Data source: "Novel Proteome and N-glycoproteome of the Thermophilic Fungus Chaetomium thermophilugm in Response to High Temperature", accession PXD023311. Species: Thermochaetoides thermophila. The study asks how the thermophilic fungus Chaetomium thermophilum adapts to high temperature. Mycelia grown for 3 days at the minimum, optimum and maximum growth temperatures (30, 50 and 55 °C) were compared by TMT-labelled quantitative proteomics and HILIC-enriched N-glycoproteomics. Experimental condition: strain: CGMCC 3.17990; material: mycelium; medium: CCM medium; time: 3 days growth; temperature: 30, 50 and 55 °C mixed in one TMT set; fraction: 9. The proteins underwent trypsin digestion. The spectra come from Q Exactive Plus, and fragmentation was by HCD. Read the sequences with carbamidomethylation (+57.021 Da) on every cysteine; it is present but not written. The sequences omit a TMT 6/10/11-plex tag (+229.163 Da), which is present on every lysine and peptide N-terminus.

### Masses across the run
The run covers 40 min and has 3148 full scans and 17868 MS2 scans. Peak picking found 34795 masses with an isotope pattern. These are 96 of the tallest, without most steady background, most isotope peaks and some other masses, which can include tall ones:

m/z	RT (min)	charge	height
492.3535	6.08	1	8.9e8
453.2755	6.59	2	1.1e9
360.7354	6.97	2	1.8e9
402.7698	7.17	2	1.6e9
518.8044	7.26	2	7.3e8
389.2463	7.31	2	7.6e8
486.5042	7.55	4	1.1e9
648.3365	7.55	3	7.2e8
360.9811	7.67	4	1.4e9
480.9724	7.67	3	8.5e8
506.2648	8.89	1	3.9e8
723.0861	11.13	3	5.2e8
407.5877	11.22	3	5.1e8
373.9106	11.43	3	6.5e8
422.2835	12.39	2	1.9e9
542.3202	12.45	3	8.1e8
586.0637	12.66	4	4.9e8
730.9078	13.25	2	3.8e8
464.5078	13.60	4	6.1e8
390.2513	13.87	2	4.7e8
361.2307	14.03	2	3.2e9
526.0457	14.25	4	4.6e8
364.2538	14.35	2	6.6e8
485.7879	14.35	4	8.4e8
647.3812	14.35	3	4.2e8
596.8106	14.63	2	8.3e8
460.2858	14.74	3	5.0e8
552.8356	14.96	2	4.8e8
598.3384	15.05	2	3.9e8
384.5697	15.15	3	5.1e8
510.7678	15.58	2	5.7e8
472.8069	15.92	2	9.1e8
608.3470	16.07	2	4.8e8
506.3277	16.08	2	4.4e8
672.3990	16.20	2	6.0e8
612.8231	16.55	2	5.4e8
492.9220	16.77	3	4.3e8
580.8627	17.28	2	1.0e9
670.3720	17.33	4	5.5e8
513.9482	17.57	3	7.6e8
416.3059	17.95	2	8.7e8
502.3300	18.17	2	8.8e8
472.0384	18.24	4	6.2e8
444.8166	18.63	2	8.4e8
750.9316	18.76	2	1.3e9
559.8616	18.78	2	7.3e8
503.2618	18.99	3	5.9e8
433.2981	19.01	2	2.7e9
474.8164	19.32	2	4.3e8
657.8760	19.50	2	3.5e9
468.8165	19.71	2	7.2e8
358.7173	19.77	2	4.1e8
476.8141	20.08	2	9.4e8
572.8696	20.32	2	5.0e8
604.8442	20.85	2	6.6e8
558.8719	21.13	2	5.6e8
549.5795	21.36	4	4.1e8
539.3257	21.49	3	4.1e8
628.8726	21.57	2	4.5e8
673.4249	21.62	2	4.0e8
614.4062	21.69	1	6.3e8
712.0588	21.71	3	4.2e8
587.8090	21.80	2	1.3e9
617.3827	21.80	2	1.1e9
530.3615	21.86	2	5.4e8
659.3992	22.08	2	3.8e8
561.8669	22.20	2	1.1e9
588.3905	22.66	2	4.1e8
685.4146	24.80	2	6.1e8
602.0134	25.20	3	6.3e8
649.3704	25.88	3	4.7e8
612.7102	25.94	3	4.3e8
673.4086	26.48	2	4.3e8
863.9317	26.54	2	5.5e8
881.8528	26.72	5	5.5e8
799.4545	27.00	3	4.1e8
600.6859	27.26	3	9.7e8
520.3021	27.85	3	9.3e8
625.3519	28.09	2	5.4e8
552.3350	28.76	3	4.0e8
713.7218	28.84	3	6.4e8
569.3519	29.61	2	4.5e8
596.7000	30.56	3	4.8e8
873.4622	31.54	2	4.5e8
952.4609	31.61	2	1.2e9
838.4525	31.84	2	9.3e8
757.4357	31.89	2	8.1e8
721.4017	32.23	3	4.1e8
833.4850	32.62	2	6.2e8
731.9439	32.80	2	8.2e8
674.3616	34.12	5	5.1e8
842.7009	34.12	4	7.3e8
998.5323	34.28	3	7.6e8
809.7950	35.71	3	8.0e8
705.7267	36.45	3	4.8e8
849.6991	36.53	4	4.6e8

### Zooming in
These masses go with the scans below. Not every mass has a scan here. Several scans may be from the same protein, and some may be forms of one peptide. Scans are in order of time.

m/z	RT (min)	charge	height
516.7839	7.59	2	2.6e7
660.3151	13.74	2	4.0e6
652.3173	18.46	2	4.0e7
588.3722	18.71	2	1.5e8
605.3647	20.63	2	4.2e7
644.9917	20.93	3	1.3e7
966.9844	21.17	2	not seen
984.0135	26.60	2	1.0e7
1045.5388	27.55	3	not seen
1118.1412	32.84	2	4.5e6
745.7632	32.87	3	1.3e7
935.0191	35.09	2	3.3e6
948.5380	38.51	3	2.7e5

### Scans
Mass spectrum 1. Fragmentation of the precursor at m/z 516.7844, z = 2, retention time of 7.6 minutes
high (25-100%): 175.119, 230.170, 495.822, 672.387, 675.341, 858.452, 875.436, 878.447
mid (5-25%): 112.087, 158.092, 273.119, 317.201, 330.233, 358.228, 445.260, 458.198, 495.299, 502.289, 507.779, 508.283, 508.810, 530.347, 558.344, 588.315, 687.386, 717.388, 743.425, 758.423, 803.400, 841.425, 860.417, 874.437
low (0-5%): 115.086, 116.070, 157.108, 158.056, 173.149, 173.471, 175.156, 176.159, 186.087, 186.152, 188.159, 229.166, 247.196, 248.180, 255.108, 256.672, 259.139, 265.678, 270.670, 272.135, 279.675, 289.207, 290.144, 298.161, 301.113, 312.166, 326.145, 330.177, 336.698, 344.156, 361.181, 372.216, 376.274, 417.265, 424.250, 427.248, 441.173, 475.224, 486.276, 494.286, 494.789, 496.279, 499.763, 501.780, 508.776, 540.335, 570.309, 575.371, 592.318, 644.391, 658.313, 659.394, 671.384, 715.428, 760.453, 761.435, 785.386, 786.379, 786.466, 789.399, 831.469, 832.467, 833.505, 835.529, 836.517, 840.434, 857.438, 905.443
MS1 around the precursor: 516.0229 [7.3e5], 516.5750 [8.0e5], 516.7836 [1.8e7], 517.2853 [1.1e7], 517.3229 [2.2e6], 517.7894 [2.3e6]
Fragment ions:
| m/z | ion |
|---|---|
| 112.087 | R-NH3 immonium |
| 157.108 | y1-H2O |
| 158.092 | y1-NH3 |
| 175.119 | y1 |
| 186.087 | NA internal |
| 230.170 | cleaved tag |
| 272.135 | y2-H2O |
| 273.119 | y2-NH3 |
| 290.144 | y2 |
| 301.113 | NAD internal |
| 330.233 | a1 |
| 344.156 | y3-NH3 |
| 358.228 | b1 |
| 361.181 | y3 |
| 417.265 | a2 |
| 427.248 | b2-H2O |
| 445.260 | b2 |
| 458.198 | y4-NH3 |
| 475.224 | y4 |
| 507.779 | precursor-H2O 2+ |
| 530.347 | a3 |
| 540.335 | b3-H2O |
| 558.344 | b3 |
| 588.315 | y5 |
| 644.391 | a4 |
| 658.313 | y6-NH3 |
| 672.387 | b4 |
| 675.341 | y6 |
| 715.428 | a5 |
| 743.425 | b5 |
| 840.434 | b6-H2O |
| 841.425 | b6-NH3 |
| 858.452 | b6 |
Call: QSINADR (prob. 0.99)
Source protein: Uncharacterized protein (CTHT_0061270, G0SF96, Chaetomium thermophilum)

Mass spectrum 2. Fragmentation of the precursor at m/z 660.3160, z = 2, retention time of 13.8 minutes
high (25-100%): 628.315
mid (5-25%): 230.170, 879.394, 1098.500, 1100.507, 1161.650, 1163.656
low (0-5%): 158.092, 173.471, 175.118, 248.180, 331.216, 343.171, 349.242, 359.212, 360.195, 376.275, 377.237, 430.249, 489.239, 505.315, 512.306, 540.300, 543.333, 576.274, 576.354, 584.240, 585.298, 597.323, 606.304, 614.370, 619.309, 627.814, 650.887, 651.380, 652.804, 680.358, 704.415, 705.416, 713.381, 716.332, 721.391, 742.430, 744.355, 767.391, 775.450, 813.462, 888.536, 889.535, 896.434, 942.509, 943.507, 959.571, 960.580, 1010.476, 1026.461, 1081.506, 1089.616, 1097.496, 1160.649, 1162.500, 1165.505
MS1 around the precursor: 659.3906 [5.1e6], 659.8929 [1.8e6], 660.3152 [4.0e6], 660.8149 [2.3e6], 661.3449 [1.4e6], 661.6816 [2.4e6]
Fragment ions:
| m/z | ion |
|---|---|
| 158.092 | y1-NH3 |
| 175.118 | y1 |
| 230.170 | cleaved tag |
| 343.171 | y3-NH3 |
| 349.242 | a1 |
| 360.195 | y3 |
| 377.237 | b1 |
| 489.239 | y4 |
| 512.306 | a2 |
| 540.300 | b2 |
| 576.274 | y5 |
| 597.323 | b3 |
| 628.315 | precursor-CH4SO 2+ |
| 680.358 | b4-CH4SO |
| 716.332 | y7-CH4SO |
| 744.355 | b4 |
| 767.391 | b5-CH4SO |
| 879.394 | y8-CH4SO |
| 896.434 | b6-CH4SO |
| 1010.476 | b7-CH4SO |
| 1081.506 | b8-CH4SO |
Call: FYGM[+15.9949]SENAR (prob. 0.90)
Source protein: NADH-ubiquinone oxidoreductase-like protein (CTHT_0011100, G0S0S8, Chaetomium thermophilum)
Likely co-fragmented peptide: EALAQAEK (2+), giving y1 376.275, b2 430.249, y2 505.315, b3 543.333, y3 576.354, b4 614.370, y4 704.415, b5 742.430, y5 775.450, b6 813.462, y6 888.536, b7 942.509, y7 959.571

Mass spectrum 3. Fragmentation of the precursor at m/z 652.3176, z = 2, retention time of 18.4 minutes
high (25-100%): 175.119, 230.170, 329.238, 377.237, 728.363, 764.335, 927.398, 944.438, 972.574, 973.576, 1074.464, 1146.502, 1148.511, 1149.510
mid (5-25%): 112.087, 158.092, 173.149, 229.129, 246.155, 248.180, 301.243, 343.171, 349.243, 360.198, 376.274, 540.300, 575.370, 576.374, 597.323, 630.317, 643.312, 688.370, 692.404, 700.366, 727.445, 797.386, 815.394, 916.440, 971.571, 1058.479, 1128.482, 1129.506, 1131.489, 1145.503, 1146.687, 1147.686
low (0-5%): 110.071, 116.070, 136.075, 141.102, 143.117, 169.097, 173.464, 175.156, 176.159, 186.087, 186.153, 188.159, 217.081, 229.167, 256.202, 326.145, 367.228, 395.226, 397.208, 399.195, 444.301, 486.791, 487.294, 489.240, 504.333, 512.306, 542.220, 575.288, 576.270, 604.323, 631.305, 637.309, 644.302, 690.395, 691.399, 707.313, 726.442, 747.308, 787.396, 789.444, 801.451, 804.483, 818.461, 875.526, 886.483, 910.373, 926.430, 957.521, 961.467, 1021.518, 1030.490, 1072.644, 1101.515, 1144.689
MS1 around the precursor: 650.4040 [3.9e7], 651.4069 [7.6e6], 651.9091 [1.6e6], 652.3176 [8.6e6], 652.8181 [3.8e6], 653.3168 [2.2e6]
Against scan 2, this peptide measures about 16.00 Da lighter. Recurring here: that scan's b1, b2, b3, y1, y3, y4 and y5. Shifted by that mass: scan 2's b4 to 728.363.
Fragment ions:
| m/z | ion |
|---|---|
| 112.087 | R-NH3 immonium |
| 136.075 | Y immonium |
| 158.092 | y1-NH3 |
| 175.119 | y1 |
| 229.129 | y2-NH3 |
| 230.170 | cleaved tag |
| 246.155 | y2 |
| 343.171 | y3-NH3 |
| 349.243 | a1 |
| 360.198 | y3 |
| 377.237 | b1 |
| 489.240 | y4 |
| 512.306 | a2 |
| 540.300 | b2 |
| 576.270 | y5 |
| 597.323 | b3 |
| 643.312 | precursor-H2O 2+ |
| 700.366 | a4 |
| 707.313 | y6 |
| 728.363 | b4 |
| 747.308 | y7-NH3 |
| 764.335 | y7 |
| 787.396 | a5 |
| 797.386 | b5-H2O |
| 815.394 | b5 |
| 910.373 | y8-NH3 |
| 916.440 | a6 |
| 926.430 | b6-H2O |
| 927.398 | y8 |
| 944.438 | b6 |
| 1030.490 | a7 |
| 1058.479 | b7 |
| 1101.515 | a8 |
| 1129.506 | b8 |
Call: FYGMSENAR (prob. 0.99)
Source protein: NADH-ubiquinone oxidoreductase-like protein (CTHT_0011100, G0S0S8, Chaetomium thermophilum)

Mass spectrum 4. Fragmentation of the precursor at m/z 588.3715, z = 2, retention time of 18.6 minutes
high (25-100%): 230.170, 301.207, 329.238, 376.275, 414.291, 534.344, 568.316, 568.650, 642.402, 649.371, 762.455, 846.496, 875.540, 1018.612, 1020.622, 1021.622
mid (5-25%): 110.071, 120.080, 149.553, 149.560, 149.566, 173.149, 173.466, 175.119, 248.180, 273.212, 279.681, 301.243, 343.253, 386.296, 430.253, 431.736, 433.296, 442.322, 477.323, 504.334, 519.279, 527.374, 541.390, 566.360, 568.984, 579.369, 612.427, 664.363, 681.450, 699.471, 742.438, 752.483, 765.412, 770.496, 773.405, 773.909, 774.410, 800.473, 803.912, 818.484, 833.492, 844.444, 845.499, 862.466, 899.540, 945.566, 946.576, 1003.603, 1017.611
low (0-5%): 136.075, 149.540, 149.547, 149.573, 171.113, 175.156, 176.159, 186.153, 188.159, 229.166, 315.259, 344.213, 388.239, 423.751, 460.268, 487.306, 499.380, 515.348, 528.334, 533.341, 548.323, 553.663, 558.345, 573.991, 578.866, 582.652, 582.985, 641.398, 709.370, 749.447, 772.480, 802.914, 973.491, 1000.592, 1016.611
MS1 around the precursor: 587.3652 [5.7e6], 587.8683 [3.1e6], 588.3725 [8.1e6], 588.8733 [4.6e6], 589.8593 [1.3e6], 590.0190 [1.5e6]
Fragment ions:
| m/z | ion |
|---|---|
| 230.170 | cleaved tag |
| 273.212 | a1 |
| 301.207 | b1 |
| 376.275 | y1 |
| 386.296 | a2 |
| 414.291 | b2 |
| 477.323 | y2 |
| 499.380 | a3 |
| 527.374 | b3 |
| 534.344 | y3 |
| 579.369 | precursor-H2O 2+ |
| 642.402 | b4 |
| 649.371 | y4 |
| 762.455 | y5 |
| 772.480 | a6 |
| 800.473 | b6 |
| 875.540 | y6 |
Call: ALLDGTK (prob. 0.99)
Source protein: 6,7-dimethyl-8-ribityllumazine synthase (CTHT_0010210, G0S0J2, Chaetomium thermophilum)
Likely co-fragmented peptide: LVVASAEPTCQK (3+), giving b2 442.322, y2 504.334, b3 541.390, b4 612.427, y3 664.363, y4 765.412, b6 770.496, y5 862.466, b7 899.540

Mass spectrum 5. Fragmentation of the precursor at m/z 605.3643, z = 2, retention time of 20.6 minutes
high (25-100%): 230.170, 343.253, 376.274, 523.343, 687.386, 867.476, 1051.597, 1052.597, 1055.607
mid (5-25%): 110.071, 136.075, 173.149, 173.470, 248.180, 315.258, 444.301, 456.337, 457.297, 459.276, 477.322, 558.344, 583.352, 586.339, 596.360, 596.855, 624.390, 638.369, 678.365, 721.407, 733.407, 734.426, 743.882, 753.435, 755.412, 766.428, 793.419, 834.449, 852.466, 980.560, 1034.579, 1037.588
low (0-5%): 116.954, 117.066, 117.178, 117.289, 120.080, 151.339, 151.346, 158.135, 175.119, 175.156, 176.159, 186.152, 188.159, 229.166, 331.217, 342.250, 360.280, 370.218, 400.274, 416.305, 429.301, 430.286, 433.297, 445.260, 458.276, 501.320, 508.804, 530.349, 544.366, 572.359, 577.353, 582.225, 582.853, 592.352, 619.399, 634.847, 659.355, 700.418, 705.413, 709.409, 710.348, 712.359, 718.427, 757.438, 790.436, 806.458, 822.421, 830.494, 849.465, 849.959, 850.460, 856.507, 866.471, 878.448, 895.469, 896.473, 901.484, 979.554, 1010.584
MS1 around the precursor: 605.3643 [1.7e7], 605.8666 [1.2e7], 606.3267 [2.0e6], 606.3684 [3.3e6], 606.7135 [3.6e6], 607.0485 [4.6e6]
Fragment ions:
| m/z | ion |
|---|---|
| 120.080 | F immonium |
| 230.170 | cleaved tag |
| 315.258 | a1 |
| 343.253 | b1 |
| 376.274 | y1 |
| 416.305 | a2 |
| 444.301 | b2 |
| 501.320 | b3 |
| 523.343 | y2 |
| 544.366 | a4 |
| 572.359 | b4 |
| 596.360 | precursor-H2O 2+ |
| 596.855 | precursor-NH3 2+ |
| 638.369 | y3 |
| 687.386 | b5 |
| 709.409 | y4 |
| 766.428 | y5 |
| 806.458 | a6 |
| 834.449 | b6 |
| 849.465 | y6-H2O |
| 867.476 | y6 |
Call: LTGADFK (prob. 0.99)
Source protein: Kynurenine 3-monooxygenase (BNA4, G0S2M8, Chaetomium thermophilum)

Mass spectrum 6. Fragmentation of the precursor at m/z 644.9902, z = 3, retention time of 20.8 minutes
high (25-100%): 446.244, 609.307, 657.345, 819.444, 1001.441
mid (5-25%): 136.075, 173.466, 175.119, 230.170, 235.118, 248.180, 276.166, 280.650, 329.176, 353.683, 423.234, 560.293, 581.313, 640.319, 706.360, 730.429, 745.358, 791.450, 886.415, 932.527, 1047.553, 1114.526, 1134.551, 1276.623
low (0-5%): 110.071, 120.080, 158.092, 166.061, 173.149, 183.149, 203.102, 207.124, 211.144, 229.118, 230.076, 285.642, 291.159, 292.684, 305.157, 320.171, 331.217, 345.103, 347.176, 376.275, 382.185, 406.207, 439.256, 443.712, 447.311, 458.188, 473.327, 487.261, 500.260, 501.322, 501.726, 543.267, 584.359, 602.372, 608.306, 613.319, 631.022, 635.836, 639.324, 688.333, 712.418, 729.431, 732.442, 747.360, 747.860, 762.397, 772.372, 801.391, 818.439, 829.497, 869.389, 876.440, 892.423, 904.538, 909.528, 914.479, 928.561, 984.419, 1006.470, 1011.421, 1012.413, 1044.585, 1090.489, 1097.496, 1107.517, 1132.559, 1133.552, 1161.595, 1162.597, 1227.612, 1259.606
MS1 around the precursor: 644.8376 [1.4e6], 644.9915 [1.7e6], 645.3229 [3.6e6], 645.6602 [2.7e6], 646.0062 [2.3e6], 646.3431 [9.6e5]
Fragment ions:
| m/z | ion |
|---|---|
| 110.071 | H immonium |
| 120.080 | F immonium |
| 136.075 | Y immonium |
| 158.092 | y1-NH3 |
| 175.119 | y1 |
| 183.149 | PL-CO internal |
| 207.124 | PH-CO internal |
| 211.144 | PL internal |
| 229.118 | ID internal |
| 230.076 | DN internal |
| 230.170 | cleaved tag |
| 235.118 | PH internal |
| 276.166 | y2 |
| 280.650 | y4 2+ |
| 320.171 | y5-H2O 2+ |
| 329.176 | y5 2+ |
| 331.217 | b1 |
| 345.103 | DND internal |
| 382.185 | PHF internal |
| 406.207 | y3-NH3 |
| 423.234 | y3 |
| 439.256 | PLID internal |
| 443.712 | y7 2+ |
| 446.244 | b2 |
| 458.188 | IDND internal |
| 543.267 | y4-NH3 |
| 560.293 | y4 |
| 581.313 | a3 |
| 609.307 | b3 |
| 640.319 | y5-NH3 |
| 657.345 | y5 |
| 706.360 | b4 |
| 747.360 | b11-NH3 2+ |
| 747.860 | b11-NH3 2+ 13C |
| 772.372 | y6 |
| 791.450 | a5 |
| 819.444 | b5 |
| 869.389 | y7-NH3 |
| 886.415 | y7 |
| 904.538 | a6 |
| 932.527 | b6 |
| 984.419 | y8-NH3 |
| 1001.441 | y8 |
| 1047.553 | b7 |
| 1097.496 | y9-NH3 |
| 1114.526 | y9 |
| 1161.595 | b8 |
| 1162.597 | b8 13C |
| 1227.612 | y10 |
| 1259.606 | b9-NH3 |
| 1276.623 | b9 |
Call: TDYPLIDNDPHFTR (prob. 0.99)
Source protein: NADH-ubiquinone oxidoreductase-like protein (CTHT_0011100, G0S0S8, Chaetomium thermophilum)

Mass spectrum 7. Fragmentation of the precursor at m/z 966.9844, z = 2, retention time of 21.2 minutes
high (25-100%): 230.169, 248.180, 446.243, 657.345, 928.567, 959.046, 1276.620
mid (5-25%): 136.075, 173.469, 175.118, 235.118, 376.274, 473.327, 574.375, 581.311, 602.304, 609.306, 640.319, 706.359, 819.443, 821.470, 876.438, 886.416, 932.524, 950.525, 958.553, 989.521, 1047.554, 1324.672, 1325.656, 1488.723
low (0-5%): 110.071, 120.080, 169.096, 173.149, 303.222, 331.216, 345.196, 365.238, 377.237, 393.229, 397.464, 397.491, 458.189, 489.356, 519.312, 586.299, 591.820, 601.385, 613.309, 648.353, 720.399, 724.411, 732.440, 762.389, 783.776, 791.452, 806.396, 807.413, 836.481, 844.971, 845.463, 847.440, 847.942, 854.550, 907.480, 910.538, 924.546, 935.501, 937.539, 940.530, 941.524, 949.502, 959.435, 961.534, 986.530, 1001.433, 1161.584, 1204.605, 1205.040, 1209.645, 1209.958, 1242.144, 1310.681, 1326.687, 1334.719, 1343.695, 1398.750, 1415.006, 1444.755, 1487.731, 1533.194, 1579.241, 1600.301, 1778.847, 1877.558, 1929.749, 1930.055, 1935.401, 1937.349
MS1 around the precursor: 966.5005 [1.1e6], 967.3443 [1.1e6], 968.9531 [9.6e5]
The same neutral mass as scan 6, in a different charge state and at about the same time. Recurring here: that scan's b5, b6, b7, b9, y1, y5, y7 and y8.
Fragment ions:
| m/z | ion |
|---|---|
| 110.071 | H immonium |
| 120.080 | F immonium |
| 136.075 | Y immonium |
| 175.118 | y1 |
| 230.169 | cleaved tag |
| 303.222 | a1 |
| 331.216 | b1 |
| 446.243 | b2 |
| 458.189 | IDND internal |
| 581.311 | a3 |
| 609.306 | b3 |
| 640.319 | y5-NH3 |
| 657.345 | y5 |
| 706.359 | b4 |
| 791.452 | a5 |
| 819.443 | b5 |
| 886.416 | y7 |
| 932.524 | b6 |
| 1001.433 | y8 |
| 1047.554 | b7 |
| 1276.620 | b9 |
| 1324.672 | y11 |
| 1487.731 | y12 |
Call: TDYPLIDNDPHFTR (prob. 0.99)
Source protein: NADH-ubiquinone oxidoreductase-like protein (CTHT_0011100, G0S0S8, Chaetomium thermophilum)

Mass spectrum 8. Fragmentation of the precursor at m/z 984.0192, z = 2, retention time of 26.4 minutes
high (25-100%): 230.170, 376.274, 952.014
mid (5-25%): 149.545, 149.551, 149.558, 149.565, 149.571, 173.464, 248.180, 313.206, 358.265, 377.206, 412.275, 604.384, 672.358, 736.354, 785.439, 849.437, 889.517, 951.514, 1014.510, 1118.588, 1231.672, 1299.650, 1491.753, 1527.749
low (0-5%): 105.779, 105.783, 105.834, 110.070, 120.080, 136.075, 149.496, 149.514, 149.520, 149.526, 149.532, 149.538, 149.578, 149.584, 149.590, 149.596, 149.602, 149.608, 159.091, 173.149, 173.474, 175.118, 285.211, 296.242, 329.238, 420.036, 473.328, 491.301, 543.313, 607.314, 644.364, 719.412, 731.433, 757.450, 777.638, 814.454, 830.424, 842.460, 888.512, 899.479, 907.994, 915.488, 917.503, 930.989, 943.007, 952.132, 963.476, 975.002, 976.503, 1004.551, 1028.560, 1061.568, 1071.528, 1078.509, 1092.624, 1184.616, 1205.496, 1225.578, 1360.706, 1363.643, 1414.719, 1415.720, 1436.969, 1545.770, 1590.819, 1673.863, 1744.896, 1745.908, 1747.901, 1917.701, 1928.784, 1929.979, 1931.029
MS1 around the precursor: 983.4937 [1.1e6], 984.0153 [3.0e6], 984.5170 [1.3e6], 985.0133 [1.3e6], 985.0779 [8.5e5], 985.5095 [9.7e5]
Fragment ions: no assignments
Call: no peptide assigned

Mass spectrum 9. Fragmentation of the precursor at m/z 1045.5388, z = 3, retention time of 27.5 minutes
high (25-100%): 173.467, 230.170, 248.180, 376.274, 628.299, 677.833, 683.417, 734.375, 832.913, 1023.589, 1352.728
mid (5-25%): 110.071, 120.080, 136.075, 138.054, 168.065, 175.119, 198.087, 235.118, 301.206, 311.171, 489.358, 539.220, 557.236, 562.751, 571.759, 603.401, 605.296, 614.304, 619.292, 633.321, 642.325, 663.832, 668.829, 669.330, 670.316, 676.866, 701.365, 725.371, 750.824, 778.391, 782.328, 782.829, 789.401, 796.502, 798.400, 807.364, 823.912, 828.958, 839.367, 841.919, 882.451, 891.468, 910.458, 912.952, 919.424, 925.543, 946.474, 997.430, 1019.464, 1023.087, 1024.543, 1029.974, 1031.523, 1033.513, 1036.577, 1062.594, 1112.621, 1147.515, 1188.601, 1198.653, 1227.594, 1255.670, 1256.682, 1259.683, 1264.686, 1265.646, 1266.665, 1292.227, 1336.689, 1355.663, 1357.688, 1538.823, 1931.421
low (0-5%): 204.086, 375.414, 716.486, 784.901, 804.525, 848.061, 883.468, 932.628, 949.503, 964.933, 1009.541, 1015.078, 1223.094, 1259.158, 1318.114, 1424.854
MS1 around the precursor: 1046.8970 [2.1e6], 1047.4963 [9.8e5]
Fragment ions:
| m/z | ion |
|---|---|
| 110.071 | H immonium |
| 175.119 | y1 |
| 230.170 | cleaved tag |
| 557.236 | PGSWE internal |
| 562.751 | b8-H2O 2+ |
| 571.759 | b8 2+ |
| 619.292 | b9-H2O 2+ |
| 628.299 | b9 2+ |
| 668.829 | b10-H2O 2+ |
| 669.330 | b10-H2O 2+ 13C |
| 670.316 | PGSWEL internal |
| 676.866 | y12 2+ |
| 677.833 | b10 2+ |
| 683.417 | y6 |
| 725.371 | b11-H2O 2+ |
| 734.375 | b11 2+ |
| 789.401 | b12-H2O 2+ |
| 796.502 | y7 |
| 798.400 | b12 2+ |
| 832.913 | b13-H2O 2+ |
| 841.919 | b13 2+ |
| 882.451 | b14-H2O 2+ |
| 925.543 | y8 |
| 1198.653 | y10 |
| 1255.670 | y11 |
| 1256.682 | y11 13C |
| 1352.728 | y12 |
| 1357.688 | b23-H2O 2+ |
| 1538.823 | y14 |
Call: ECGVHESNIVIQSVPGSWELPIAVQR at M+1 (prob. 0.90)
Source protein: 6,7-dimethyl-8-ribityllumazine synthase (CTHT_0010210, G0S0J2, Chaetomium thermophilum)

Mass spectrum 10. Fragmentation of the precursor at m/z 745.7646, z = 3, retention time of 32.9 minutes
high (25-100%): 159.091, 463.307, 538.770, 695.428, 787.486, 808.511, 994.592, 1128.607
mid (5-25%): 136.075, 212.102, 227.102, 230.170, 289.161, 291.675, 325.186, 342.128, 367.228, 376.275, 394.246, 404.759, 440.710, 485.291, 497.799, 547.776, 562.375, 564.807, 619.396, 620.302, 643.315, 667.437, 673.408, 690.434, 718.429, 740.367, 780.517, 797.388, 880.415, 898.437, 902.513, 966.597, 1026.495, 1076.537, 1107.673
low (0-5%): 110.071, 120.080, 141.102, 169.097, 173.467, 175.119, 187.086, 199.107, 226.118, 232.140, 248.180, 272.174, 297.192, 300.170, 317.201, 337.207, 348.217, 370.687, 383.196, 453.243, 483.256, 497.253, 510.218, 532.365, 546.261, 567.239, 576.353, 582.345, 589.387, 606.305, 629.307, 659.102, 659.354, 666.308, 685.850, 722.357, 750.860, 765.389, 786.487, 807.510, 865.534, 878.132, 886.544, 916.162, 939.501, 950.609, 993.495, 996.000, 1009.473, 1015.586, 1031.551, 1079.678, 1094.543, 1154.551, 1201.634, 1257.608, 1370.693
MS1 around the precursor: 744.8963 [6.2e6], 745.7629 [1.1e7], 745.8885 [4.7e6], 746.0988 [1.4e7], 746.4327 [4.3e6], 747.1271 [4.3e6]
Fragment ions:
| m/z | ion |
|---|---|
| 141.102 | PA-CO internal |
| 159.091 | W immonium |
| 169.097 | PA internal |
| 199.107 | PE-CO internal |
| 226.118 | PAG internal |
| 227.102 | PE internal |
| 230.170 | cleaved tag |
| 272.174 | LW-CO internal |
| 300.170 | LW internal |
| 317.201 | b1 |
| 325.186 | PAGV internal |
| 337.207 | y5-NH3 2+ |
| 342.128 | PED internal |
| 376.275 | y1 |
| 394.246 | y6 2+ |
| 463.307 | y2 |
| 485.291 | b3 |
| 510.218 | PEDPA internal |
| 562.375 | y3 |
| 564.807 | y9 2+ |
| 567.239 | PEDPAG internal |
| 582.345 | b4 |
| 619.396 | y4 |
| 667.437 | a5 |
| 673.408 | y5-NH3 |
| 690.434 | y5 |
| 695.428 | b5 |
| 780.517 | a6 |
| 787.486 | y6 |
| 808.511 | b6 |
| 902.513 | y7 |
| 966.597 | a7 |
| 994.592 | b7 |
| 1031.551 | y8 |
| 1079.678 | a8 |
| 1107.673 | b8 |
| 1128.607 | y9 |
Call: SPAPLLWIPEDPAGVSK (prob. 0.99)
Source protein: Putative phosphate metabolism protein (CTHT_0037950, G0S887, Chaetomium thermophilum)
Likely co-fragmented peptide: TITLEVESSDTIENVK (3+), giving y3 589.387, y4 718.429, b6 886.544, b7 1015.586

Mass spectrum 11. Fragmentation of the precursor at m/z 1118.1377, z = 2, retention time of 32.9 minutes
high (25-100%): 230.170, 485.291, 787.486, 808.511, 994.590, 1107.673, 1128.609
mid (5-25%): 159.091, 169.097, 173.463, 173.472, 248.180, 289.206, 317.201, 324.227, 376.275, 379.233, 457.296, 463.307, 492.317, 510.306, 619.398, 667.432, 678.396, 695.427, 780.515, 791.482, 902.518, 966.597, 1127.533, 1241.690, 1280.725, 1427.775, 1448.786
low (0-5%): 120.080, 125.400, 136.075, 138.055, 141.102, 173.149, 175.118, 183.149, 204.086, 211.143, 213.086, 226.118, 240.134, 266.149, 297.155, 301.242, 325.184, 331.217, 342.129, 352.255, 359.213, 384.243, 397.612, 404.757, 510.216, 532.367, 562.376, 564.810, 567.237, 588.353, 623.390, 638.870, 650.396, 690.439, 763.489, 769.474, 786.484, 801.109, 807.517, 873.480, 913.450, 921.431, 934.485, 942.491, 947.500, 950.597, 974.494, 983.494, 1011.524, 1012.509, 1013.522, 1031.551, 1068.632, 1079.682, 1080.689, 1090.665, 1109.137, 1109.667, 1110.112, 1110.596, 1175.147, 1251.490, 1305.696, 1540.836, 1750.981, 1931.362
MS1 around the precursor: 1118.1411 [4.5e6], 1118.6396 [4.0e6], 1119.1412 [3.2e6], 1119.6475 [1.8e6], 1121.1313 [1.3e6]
Same neutral mass as scan 10, at another charge and at about the same time. Recurring here: that scan's y3, y4, y5, y6, y7, y8, y9 and y9 2+.
Fragment ions:
| m/z | ion |
|---|---|
| 141.102 | PA-CO internal |
| 159.091 | W immonium |
| 169.097 | PA internal |
| 183.149 | PL-CO internal |
| 211.143 | PL internal |
| 213.086 | DP internal |
| 226.118 | PAG internal |
| 230.170 | cleaved tag |
| 266.149 | PAP internal |
| 289.206 | a1 |
| 317.201 | b1 |
| 324.227 | PLL internal |
| 325.184 | PAGV internal |
| 342.129 | PED internal |
| 376.275 | y1 |
| 379.233 | PAPL internal |
| 457.296 | a3 |
| 463.307 | y2 |
| 485.291 | b3 |
| 492.317 | PAPLL internal |
| 510.216 | PEDPA internal |
| 510.306 | PLLW internal |
| 562.376 | y3 |
| 564.810 | y9 2+ |
| 567.237 | PEDPAG internal |
| 619.398 | y4 |
| 623.390 | PLLWI internal |
| 667.432 | a5 |
| 678.396 | PAPLLW internal |
| 690.439 | y5 |
| 695.427 | b5 |
| 769.474 | y6-H2O |
| 780.515 | a6 |
| 787.486 | y6 |
| 808.511 | b6 |
| 902.518 | y7 |
| 966.597 | a7 |
| 994.590 | b7 |
| 1031.551 | y8 |
| 1079.682 | a8 |
| 1080.689 | a8 13C |
| 1107.673 | b8 |
| 1109.137 | precursor-H2O 2+ |
| 1110.596 | y9-H2O |
| 1128.609 | y9 |
| 1241.690 | y10 |
| 1427.775 | y11 |
| 1448.786 | b11 |
| 1750.981 | y14 |
Call: SPAPLLWIPEDPAGVSK (prob. 0.99)
Source protein: Putative phosphate metabolism protein (CTHT_0037950, G0S887, Chaetomium thermophilum)

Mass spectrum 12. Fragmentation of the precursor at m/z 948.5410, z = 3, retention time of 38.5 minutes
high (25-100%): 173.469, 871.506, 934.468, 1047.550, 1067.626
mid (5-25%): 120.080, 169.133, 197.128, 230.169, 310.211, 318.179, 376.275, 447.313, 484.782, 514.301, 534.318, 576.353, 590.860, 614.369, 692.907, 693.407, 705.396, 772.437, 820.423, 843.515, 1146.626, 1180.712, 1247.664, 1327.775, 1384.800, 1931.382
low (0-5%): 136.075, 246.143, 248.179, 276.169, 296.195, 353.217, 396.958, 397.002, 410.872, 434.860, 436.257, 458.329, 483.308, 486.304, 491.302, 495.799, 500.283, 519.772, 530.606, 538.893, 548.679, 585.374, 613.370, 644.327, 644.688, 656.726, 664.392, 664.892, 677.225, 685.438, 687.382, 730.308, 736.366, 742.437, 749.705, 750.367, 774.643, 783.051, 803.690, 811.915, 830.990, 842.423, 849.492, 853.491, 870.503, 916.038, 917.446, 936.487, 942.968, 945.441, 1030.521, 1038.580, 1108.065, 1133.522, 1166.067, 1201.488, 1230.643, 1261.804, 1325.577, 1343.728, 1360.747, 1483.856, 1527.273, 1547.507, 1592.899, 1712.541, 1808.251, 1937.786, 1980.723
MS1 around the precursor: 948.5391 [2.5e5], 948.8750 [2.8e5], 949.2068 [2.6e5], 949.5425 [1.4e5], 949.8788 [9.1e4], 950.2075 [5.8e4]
Fragment ions:
| m/z | ion |
|---|---|
| 120.080 | F immonium |
| 169.133 | VP-CO internal |
| 197.128 | VP internal |
| 230.169 | cleaved tag |
| 296.195 | VPV internal |
| 310.211 | PVI internal |
| 318.179 | IFG internal |
| 353.217 | GVPV internal |
| 376.275 | y1 |
| 447.313 | y2 |
| 514.301 | PVIFG internal |
| 576.353 | y3 |
| 613.370 | PVIFGV internal |
| 614.369 | b4 |
| 687.382 | y4-H2O |
| 705.396 | y4 |
| 772.437 | b6 |
| 820.423 | y5 |
| 843.515 | a7 |
| 853.491 | b7-H2O |
| 871.506 | b7 |
| 917.446 | y6-NH3 |
| 934.468 | y6 |
| 1030.521 | y7-NH3 |
| 1047.550 | y7 |
| 1067.626 | b9 |
| 1146.626 | y8 |
| 1180.712 | b10 |
| 1230.643 | y9-NH3 |
| 1247.664 | y9 |
| 1327.775 | b11 |
| 1343.728 | y10-NH3 |
| 1360.747 | y10 |
| 1384.800 | b12 |
| 1483.856 | b13 |
Call: VGLDTGVPVIFGVLTVLNDEQ[+0.9840]AK (prob. 0.99)
Source protein: 6,7-dimethyl-8-ribityllumazine synthase (CTHT_0010210, G0S0J2, Chaetomium thermophilum)

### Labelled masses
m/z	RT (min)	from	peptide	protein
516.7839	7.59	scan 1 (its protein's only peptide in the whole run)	QSINADR	Uncharacterized protein (G0SF96) (rests on one peptide)
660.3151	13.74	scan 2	FYGM[+15.9949]SENAR	NADH-ubiquinone oxidoreductase-like protein (G0S0S8)
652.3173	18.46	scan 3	FYGMSENAR	NADH-ubiquinone oxidoreductase-like protein (G0S0S8)
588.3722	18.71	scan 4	ALLDGTK	6,7-dimethyl-8-ribityllumazine synthase (G0S0J2)
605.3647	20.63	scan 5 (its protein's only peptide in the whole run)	LTGADFK	BNA4 (rests on one peptide)
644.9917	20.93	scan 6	TDYPLIDNDPHFTR	NADH-ubiquinone oxidoreductase-like protein (G0S0S8)
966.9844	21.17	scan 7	TDYPLIDNDPHFTR	NADH-ubiquinone oxidoreductase-like protein (G0S0S8)
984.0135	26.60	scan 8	no label	-
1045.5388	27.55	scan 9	ECGVHESNIVIQSVPGSWELPIAVQR at M+1	6,7-dimethyl-8-ribityllumazine synthase (G0S0J2)
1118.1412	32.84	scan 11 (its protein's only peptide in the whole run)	SPAPLLWIPEDPAGVSK	Putative phosphate metabolism protein (G0S887) (rests on one peptide)
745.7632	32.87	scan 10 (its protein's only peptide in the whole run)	SPAPLLWIPEDPAGVSK	Putative phosphate metabolism protein (G0S887) (rests on one peptide)
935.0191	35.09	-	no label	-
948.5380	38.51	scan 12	VGLDTGVPVIFGVLTVLNDEQ[+0.9840]AK	6,7-dimethyl-8-ribityllumazine synthase (G0S0J2)

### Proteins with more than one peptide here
- Scans 2, 3, 6 and 7: 2 peptides of NADH-ubiquinone oxidoreductase-like protein (CTHT_0011100, G0S0S8, Chaetomium thermophilum). These scans cover residues 18-31 and 98-106 of its 191 residues.
- Scans 4, 9 and 12: 3 peptides of 6,7-dimethyl-8-ribityllumazine synthase (CTHT_0010210, G0S0J2, Chaetomium thermophilum). These scans cover residues 32-38, 43-68 and 145-167 of its 206 residues.